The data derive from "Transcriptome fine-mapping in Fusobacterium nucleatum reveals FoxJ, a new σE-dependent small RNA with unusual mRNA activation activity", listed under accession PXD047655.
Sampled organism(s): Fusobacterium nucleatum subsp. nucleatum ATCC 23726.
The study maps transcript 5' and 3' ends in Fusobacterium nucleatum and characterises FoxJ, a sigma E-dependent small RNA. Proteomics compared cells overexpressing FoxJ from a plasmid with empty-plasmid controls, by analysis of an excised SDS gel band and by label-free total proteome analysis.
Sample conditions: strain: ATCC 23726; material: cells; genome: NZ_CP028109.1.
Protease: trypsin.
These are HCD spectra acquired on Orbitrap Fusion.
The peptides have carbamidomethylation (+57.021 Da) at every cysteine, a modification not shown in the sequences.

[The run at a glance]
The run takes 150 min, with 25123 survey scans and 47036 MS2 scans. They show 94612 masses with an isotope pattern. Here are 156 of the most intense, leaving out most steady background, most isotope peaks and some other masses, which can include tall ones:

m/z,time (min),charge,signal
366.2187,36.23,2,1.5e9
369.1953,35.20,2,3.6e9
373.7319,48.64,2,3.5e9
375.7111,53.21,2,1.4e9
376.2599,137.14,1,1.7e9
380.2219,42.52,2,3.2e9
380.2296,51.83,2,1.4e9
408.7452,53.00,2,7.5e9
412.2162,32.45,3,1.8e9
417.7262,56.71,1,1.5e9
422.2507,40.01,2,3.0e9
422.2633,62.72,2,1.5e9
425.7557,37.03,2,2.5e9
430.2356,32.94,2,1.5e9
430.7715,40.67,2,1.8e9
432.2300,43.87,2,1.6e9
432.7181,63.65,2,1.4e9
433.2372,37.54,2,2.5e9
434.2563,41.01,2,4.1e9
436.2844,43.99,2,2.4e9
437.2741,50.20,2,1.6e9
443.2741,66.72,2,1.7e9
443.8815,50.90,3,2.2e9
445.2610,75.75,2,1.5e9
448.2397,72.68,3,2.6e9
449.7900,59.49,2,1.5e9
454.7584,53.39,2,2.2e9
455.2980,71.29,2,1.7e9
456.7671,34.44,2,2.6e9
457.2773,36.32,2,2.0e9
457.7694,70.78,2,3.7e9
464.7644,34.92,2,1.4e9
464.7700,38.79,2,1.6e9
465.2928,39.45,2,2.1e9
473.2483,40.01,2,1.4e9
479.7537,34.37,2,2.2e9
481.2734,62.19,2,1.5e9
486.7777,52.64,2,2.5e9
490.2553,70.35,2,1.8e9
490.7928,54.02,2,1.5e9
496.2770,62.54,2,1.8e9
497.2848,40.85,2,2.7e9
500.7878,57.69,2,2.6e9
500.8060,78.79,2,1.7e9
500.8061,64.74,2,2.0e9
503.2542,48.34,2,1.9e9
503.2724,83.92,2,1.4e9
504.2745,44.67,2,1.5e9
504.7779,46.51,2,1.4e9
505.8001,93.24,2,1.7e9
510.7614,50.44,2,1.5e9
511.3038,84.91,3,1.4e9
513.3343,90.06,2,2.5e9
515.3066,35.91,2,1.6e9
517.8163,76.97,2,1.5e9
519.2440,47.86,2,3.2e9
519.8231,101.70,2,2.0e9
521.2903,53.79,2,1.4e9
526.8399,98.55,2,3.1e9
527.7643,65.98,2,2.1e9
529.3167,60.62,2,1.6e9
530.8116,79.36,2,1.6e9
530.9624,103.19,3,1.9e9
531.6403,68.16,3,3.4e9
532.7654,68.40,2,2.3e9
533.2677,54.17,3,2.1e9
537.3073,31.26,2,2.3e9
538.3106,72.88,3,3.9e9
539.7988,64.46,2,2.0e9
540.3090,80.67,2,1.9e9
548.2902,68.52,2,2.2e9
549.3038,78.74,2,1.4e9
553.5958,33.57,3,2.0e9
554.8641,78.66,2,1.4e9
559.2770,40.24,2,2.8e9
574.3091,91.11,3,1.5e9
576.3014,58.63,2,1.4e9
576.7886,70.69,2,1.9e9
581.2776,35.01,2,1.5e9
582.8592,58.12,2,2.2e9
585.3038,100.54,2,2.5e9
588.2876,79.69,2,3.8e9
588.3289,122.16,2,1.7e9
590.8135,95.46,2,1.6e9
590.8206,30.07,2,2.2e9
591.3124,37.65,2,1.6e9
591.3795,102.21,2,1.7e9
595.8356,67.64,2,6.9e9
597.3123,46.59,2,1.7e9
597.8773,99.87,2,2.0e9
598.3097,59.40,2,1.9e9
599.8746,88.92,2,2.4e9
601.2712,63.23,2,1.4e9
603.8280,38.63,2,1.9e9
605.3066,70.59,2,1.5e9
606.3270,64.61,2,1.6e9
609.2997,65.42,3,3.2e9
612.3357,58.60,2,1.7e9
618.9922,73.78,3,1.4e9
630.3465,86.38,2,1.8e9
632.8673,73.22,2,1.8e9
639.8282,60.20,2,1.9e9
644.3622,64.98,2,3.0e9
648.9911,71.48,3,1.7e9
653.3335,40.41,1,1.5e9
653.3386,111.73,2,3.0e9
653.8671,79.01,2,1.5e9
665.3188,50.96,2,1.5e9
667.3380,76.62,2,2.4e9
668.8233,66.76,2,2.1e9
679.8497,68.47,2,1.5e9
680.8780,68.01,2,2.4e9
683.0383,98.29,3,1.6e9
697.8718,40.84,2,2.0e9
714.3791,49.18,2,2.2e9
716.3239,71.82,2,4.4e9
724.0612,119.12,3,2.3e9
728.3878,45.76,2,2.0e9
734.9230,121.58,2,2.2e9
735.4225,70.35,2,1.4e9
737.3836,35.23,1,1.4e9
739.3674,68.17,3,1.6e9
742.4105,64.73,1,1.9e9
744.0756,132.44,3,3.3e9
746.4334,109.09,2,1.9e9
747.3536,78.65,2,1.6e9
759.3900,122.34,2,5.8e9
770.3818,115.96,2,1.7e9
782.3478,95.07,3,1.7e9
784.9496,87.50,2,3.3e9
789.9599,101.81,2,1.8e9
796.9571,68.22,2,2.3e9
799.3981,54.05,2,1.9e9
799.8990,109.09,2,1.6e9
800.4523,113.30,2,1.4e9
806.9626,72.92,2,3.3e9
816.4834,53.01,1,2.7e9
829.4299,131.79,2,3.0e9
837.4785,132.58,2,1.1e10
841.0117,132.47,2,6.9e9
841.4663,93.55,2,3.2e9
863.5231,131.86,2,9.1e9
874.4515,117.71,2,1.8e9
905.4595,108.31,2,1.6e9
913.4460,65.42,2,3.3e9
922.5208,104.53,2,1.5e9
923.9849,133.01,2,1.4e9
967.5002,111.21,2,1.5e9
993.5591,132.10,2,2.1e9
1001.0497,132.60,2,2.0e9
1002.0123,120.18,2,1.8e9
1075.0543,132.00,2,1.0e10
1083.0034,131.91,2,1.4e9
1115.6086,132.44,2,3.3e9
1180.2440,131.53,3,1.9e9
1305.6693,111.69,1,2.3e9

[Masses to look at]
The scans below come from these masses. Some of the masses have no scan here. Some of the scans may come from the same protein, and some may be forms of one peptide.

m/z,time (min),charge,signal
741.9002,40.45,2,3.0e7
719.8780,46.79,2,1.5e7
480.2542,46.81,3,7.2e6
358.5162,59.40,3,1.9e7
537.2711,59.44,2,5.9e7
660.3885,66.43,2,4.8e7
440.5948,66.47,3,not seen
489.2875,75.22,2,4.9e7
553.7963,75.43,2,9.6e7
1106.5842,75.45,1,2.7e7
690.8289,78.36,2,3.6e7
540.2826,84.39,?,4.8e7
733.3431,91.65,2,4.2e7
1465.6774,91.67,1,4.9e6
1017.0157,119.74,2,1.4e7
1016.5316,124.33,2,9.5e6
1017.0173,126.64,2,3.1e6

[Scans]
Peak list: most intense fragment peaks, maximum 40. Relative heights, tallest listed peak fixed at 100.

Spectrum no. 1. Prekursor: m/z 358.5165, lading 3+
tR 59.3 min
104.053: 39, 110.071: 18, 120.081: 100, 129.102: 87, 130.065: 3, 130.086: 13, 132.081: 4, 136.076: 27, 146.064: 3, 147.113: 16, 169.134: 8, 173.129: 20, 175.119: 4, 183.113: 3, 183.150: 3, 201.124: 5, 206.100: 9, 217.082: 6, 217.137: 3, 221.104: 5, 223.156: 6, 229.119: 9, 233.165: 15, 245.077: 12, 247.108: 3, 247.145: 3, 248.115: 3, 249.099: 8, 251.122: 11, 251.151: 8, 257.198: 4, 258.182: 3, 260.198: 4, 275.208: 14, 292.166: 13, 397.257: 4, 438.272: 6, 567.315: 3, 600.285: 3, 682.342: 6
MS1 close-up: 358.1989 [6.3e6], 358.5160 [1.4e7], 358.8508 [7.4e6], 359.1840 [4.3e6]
Candidate peptides:
1) MFLDEYKK (0.99)
Assignments:
M immonium: 104.053
F immonium: 120.081
y1-H2O: 129.102
y1-NH3: 130.086
Y immonium: 136.076
y1: 147.113
LD-CO internal: 201.124
DE-CO internal: 217.082
LD internal: 229.119
DE internal: 245.077
a2: 251.122
y2-H2O: 257.198
y2-NH3: 258.182
y2: 275.208
YK internal: 292.166
y3: 438.272
y4: 567.315
y5: 682.342

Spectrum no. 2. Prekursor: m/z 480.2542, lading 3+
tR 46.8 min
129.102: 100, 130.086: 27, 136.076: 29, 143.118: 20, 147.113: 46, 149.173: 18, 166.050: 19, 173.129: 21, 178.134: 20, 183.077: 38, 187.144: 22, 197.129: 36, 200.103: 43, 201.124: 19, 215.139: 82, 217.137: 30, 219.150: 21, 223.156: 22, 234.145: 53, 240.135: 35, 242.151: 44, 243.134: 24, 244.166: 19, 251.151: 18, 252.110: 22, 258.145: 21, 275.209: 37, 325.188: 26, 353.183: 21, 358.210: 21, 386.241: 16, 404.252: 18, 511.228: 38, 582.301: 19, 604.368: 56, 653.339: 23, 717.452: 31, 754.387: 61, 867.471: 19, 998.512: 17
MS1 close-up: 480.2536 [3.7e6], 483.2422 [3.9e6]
Candidate peptides:
1) AQAGIMITASHNPK (0.99)
Assignments:
y1-H2O: 129.102
y1-NH3: 130.086
y1: 147.113
b2-NH3: 183.077
b2: 200.103
AGI internal: 242.151
y2: 244.166
y3: 358.210
y5: 582.301
y6: 653.339
y7: 754.387
y8: 867.471
y9: 998.512

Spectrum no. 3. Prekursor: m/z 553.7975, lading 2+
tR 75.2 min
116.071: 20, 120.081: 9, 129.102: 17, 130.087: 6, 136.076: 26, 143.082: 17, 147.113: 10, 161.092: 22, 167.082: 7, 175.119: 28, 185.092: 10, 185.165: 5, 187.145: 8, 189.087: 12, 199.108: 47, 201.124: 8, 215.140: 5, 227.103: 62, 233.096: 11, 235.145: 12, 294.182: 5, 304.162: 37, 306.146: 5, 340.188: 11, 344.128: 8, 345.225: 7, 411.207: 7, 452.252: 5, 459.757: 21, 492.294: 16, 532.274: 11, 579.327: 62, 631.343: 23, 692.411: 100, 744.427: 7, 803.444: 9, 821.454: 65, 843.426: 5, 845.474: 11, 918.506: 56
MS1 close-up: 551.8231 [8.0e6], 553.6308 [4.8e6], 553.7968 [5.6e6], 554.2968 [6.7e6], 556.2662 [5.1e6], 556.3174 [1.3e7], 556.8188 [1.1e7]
Candidate peptides:
1) STPELSFAVR (0.99)
Assignments:
F immonium: 120.081
a2: 161.092
y1: 175.119
b2: 189.087
TP internal: 199.108
LS internal: 201.124
PE internal: 227.103
SFA internal: 306.146
PEL internal: 340.188
y3: 345.225
y8++: 459.757
y4: 492.294
y5: 579.327
y6: 692.411
y7-H2O: 803.444
y7: 821.454
y8: 918.506
Probable co-eluting peptide: EMTIVLDER/2 at m/z 553.28, with y2 304.162, y4 532.274, y5 631.343, y6 744.427, y7 845.474

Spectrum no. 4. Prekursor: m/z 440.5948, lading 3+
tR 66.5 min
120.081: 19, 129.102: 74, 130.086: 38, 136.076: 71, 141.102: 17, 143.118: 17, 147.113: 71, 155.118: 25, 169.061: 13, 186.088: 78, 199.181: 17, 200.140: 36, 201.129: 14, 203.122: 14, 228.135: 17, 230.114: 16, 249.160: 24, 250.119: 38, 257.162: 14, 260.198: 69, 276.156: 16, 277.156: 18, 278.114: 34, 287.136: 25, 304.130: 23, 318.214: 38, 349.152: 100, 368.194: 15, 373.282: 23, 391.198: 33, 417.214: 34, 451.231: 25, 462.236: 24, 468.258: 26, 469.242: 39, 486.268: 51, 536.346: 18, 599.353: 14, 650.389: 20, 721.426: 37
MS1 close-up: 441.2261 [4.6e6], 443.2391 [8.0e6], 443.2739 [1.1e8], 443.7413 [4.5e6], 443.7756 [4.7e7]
Candidate peptides:
1) KATQGLANYIIK (0.99)
Assignments:
y1-H2O: 129.102
y1-NH3: 130.086
Y immonium: 136.076
y1: 147.113
b2: 200.140
y2: 260.198
TQG internal: 287.136
ANY internal: 349.152
y3: 373.282
NYI internal: 391.198
LANY internal: 462.236
b5-H2O: 468.258
b5-NH3: 469.242
b5: 486.268
y4: 536.346
b6: 599.353
y5: 650.389
y6: 721.426

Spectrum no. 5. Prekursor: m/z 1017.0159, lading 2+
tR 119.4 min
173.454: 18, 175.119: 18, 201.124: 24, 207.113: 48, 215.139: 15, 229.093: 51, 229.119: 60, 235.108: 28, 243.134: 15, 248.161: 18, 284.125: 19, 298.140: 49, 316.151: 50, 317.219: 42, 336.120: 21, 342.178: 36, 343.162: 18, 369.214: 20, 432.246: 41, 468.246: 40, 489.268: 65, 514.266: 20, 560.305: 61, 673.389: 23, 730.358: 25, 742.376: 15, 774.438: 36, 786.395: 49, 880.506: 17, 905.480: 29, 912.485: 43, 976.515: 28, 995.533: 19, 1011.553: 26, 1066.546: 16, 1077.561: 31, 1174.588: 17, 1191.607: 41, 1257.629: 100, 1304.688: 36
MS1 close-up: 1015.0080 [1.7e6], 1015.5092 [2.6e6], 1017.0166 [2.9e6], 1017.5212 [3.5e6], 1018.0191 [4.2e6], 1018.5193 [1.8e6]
Candidate peptides:
1) LDSVENALNTAMTLAGN[Deamidated]GIK (0.50)
2) LDSVENAINTAMTLAGN[Deamidated]GIK (0.50)
Leucine and isoleucine cannot be told apart here.
Assignments, taking the likeliest candidate:
a2: 201.124
TL internal: 215.139
b2: 229.119
b3-H2O: 298.140
b3: 316.151
y3: 317.219
VEN internal: 343.162
y4: 432.246
y5: 489.268
y6: 560.305
y7: 673.389
y8: 774.438
y9: 905.480
y10: 976.515
y11: 1077.561
y12-NH3: 1174.588
y12: 1191.607
y13: 1304.688

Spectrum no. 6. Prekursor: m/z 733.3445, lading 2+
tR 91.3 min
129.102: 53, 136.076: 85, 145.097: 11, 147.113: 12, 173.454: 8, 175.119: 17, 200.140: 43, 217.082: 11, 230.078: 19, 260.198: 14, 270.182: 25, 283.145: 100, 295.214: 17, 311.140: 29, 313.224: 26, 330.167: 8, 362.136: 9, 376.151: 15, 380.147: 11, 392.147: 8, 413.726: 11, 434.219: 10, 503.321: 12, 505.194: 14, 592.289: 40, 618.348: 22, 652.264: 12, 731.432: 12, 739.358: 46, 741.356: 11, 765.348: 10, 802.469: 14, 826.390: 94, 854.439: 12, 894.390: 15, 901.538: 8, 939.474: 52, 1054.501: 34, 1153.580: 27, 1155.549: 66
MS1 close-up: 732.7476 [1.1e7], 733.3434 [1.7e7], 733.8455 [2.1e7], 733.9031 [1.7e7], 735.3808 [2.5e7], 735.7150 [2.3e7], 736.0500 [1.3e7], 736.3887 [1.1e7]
Candidate peptides:
1) FYTDLSFGTAGMR (0.99)
Assignments:
Y immonium: 136.076
y1: 175.119
TD internal: 217.082
a2: 283.145
b2: 311.140
TDL internal: 330.167
YTD-H2O internal: 362.136
YTD internal: 380.147
y4: 434.219
y6: 592.289
y7: 739.358
y8: 826.390
y9: 939.474
y10: 1054.501
y11: 1155.549

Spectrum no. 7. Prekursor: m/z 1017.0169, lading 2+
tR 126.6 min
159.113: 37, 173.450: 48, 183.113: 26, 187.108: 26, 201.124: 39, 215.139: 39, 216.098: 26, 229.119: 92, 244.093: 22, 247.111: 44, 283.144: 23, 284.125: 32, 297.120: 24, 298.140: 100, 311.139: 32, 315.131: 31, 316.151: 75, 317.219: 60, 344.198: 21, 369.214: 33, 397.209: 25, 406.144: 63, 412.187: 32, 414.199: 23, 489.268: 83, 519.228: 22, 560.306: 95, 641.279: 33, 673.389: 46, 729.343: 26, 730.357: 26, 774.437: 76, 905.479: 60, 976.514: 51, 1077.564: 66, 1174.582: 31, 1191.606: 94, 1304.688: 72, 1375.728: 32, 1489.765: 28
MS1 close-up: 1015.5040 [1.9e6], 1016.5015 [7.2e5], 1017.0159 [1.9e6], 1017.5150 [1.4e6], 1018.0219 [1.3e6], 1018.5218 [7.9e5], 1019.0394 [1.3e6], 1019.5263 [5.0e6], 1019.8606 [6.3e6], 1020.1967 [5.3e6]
Candidate peptides:
1) LDSVENALNTAMTLAGN[Deamidated]GIK (0.50)
2) LDSVENAINTAMTLAGN[Deamidated]GIK (0.50)
Leucine and isoleucine cannot be told apart here.
Assignments, taking the likeliest candidate:
SV-CO internal: 159.113
SV internal: 187.108
a2: 201.124
TL internal: 215.139
NT internal: 216.098
b2: 229.119
EN internal: 244.093
ENA-H2O internal: 297.120
b3-H2O: 298.140
ENA internal: 315.131
b3: 316.151
y3: 317.219
b4-H2O: 397.209
VENA internal: 414.199
y5: 489.268
y6: 560.306
b6-NH3: 641.279
y7: 673.389
b7: 729.343
y8: 774.437
y9: 905.479
y10: 976.514
y11: 1077.564
y12-NH3: 1174.582
y12: 1191.606
y13: 1304.688
y14: 1375.728
y15: 1489.765

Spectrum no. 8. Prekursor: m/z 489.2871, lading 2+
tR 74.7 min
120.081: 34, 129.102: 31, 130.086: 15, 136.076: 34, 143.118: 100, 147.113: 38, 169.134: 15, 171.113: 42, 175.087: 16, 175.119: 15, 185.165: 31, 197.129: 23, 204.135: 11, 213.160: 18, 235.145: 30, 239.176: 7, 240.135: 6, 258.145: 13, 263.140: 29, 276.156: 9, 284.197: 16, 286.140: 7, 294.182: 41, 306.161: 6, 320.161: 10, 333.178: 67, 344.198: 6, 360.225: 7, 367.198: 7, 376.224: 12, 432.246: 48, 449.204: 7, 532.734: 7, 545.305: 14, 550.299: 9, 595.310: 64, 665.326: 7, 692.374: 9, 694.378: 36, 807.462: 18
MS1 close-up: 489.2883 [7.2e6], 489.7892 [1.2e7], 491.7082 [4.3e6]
Candidate peptides:
1) GLLVYVGEK (0.99)
Assignments:
y1-H2O: 129.102
y1-NH3: 130.086
Y immonium: 136.076
a2: 143.118
y1: 147.113
b2: 171.113
LV-CO internal: 185.165
LV internal: 213.160
VY-CO internal: 235.145
y2-H2O: 258.145
VY internal: 263.140
y2: 276.156
b3: 284.197
VGE internal: 286.140
YVG internal: 320.161
y3: 333.178
LVY internal: 376.224
y4: 432.246
YVGE internal: 449.204
y5: 595.310
y6: 694.378
y7: 807.462

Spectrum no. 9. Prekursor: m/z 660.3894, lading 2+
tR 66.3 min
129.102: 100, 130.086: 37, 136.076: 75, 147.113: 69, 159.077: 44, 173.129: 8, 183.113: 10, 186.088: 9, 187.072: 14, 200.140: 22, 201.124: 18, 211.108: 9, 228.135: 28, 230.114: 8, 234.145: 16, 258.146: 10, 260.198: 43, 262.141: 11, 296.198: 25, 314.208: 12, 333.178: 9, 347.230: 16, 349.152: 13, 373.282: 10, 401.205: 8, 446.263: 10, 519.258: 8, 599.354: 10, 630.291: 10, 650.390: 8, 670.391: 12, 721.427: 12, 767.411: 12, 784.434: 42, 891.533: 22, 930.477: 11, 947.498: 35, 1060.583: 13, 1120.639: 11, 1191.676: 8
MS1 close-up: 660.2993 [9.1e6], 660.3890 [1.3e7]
The same neutral mass as scan 4, in a different charge state and at about the same time. Recurring here: that scan's b2, b6, y1, y2, y3, y5 and y6.
Candidate peptides:
1) KATQGLANYIIK (0.99)
Assignments:
y1-H2O: 129.102
y1-NH3: 130.086
Y immonium: 136.076
y1: 147.113
b2-NH3: 183.113
QG internal: 186.088
b2: 200.140
TQ internal: 230.114
y2: 260.198
ANY internal: 349.152
y3: 373.282
b6: 599.354
y5: 650.390
b7: 670.391
y6: 721.427
b8-NH3: 767.411
b8: 784.434
y8: 891.533
b9-NH3: 930.477
b9: 947.498
b10: 1060.583
y10: 1120.639
y11: 1191.676

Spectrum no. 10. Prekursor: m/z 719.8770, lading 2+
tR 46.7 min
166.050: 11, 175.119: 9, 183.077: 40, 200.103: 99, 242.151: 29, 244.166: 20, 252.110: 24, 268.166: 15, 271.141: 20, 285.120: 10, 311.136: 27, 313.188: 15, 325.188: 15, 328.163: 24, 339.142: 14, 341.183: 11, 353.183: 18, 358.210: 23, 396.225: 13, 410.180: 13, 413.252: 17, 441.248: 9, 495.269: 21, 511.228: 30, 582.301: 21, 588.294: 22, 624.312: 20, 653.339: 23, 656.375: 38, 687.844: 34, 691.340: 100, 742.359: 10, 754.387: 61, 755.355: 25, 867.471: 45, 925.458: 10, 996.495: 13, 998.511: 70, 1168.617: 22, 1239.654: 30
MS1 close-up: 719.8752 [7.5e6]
Same neutral mass as scan 2, at another charge and at about the same time. Shared peaks include scan 2's b2, y2, y3, y5, y6, y7, y8 and y9.
Candidate peptides:
1) AQAGIMITASHNPK (0.99)
Assignments:
b2-NH3: 183.077
b2: 200.103
AGI internal: 242.151
y2: 244.166
HN internal: 252.110
b3: 271.141
b4-NH3: 311.136
b4: 328.163
SHN internal: 339.142
y3-NH3: 341.183
y3: 358.210
ASHN internal: 410.180
a5: 413.252
b5: 441.248
y4: 495.269
y5: 582.301
y6: 653.339
y7: 754.387
y8: 867.471
y9: 998.511
y11: 1168.617
y12: 1239.654

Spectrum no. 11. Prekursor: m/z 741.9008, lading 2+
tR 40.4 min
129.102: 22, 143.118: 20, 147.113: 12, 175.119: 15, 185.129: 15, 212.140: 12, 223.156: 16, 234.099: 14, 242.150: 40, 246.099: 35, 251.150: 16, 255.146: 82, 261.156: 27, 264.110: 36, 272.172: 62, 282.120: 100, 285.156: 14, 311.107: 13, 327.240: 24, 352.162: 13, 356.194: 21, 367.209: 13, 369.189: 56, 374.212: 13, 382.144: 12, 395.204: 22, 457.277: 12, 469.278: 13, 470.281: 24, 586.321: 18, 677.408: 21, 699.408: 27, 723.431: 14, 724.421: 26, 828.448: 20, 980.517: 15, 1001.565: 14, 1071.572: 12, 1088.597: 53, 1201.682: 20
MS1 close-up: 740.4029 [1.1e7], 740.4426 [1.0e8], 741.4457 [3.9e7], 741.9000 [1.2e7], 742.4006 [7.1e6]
Candidate peptides:
1) KNAINPNVENKNK (0.90)
Assignments:
y1-H2O: 129.102
y1: 147.113
y2: 261.156
b9: 980.517

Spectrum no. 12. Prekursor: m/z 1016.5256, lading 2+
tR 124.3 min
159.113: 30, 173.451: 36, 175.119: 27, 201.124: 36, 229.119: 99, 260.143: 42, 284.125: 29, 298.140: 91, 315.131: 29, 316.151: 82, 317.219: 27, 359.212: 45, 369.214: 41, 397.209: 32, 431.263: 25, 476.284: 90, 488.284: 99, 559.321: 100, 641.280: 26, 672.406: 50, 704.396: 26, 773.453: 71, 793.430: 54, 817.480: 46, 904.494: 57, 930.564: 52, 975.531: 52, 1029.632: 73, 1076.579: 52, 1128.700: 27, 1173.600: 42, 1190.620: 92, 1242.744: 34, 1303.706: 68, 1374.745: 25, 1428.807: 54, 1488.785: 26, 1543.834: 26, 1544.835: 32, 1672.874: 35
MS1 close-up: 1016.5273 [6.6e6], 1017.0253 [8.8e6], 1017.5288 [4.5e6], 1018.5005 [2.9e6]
Candidate peptides:
1) LDSVENALNTAMTLAGNGIK (0.50)
2) LDSVENAINTAMTLAGNGIK (0.50)
Leucine and isoleucine cannot be told apart here.
Assignments, taking the likeliest candidate:
a2: 201.124
b2: 229.119
b3-H2O: 298.140
ENA internal: 315.131
b3: 316.151
y3: 317.219
b4-H2O: 397.209
y4: 431.263
y5: 488.284
y6: 559.321
b6-NH3: 641.280
y7: 672.406
y8: 773.453
y9: 904.494
y10: 975.531
y11: 1076.579
y12-NH3: 1173.600
y12: 1190.620
y13: 1303.706
y14: 1374.745
y15: 1488.785
Probable co-eluting peptide: MKVEDGENVVILLDSLTR/2 at m/z 1016.05, with y1 175.119, b2 260.143, b3 359.212, y4 476.284, y6 704.396, y7 817.480, y8 930.564, y9 1029.632, y10 1128.700, y11 1242.744, y13 1428.807, y14 1543.834, y15 1672.874

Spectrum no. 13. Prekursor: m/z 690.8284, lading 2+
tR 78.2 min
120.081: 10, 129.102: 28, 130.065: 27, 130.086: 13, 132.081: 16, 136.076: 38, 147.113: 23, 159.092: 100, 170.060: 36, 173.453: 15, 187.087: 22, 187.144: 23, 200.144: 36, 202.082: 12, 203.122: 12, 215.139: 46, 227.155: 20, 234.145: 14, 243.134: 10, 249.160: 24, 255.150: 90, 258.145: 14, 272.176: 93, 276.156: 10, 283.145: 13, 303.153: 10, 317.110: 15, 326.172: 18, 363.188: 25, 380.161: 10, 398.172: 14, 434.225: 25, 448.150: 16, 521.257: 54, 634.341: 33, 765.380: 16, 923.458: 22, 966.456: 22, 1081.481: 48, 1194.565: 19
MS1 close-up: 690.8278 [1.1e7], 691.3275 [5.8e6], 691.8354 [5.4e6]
Candidate peptides:
1) WLDSNMLSASEK (0.99)
Assignments:
y1-H2O: 129.102
y1-NH3: 130.086
y1: 147.113
W immonium: 159.092
SN internal: 202.082
y2-H2O: 258.145
a2: 272.176
y2: 276.156
DSN internal: 317.110
y3: 363.188
y4: 434.225
DSNM internal: 448.150
y5: 521.257
y6: 634.341
y7: 765.380
y9: 966.456
y10: 1081.481
y11: 1194.565

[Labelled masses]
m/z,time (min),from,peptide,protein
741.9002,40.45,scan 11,KNAINPNVENKNK,a variant or close relative of pgm
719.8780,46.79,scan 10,AQAGIMITASHNPK,pgm
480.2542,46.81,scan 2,AQAGIMITASHNPK,pgm
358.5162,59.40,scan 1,MFLDEYKK,pgm
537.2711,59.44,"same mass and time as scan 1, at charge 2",MFLDEYKK,pgm
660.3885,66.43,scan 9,KATQGLANYIIK,pgm
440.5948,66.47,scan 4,KATQGLANYIIK,pgm
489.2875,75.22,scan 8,GLLVYVGEK,pgm
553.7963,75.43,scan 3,STPELSFAVR,pgm
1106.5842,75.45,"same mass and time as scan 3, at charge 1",STPELSFAVR,pgm
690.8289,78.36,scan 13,WLDSNMLSASEK,pgm
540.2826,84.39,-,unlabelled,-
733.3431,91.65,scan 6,FYTDLSFGTAGMR,pgm
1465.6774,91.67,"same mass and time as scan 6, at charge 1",FYTDLSFGTAGMR,pgm
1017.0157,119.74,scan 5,LDSVENALNTAMTLAGN[Deamidated]GIK (I or L uncertain),pgm
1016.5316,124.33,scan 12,LDSVENALNTAMTLAGNGIK (I or L uncertain),pgm
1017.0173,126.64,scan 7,LDSVENALNTAMTLAGN[Deamidated]GIK (I or L uncertain),pgm

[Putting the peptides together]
- Scans 1, 2, 3, 4, 5, 6, 7, 8, 9, 10, 11, 12 and 13: 9 peptides of Phosphoglucomutase/phosphomannomutase, alpha/beta/alpha domain II (pgm, D5RAG9) or of its close relatives.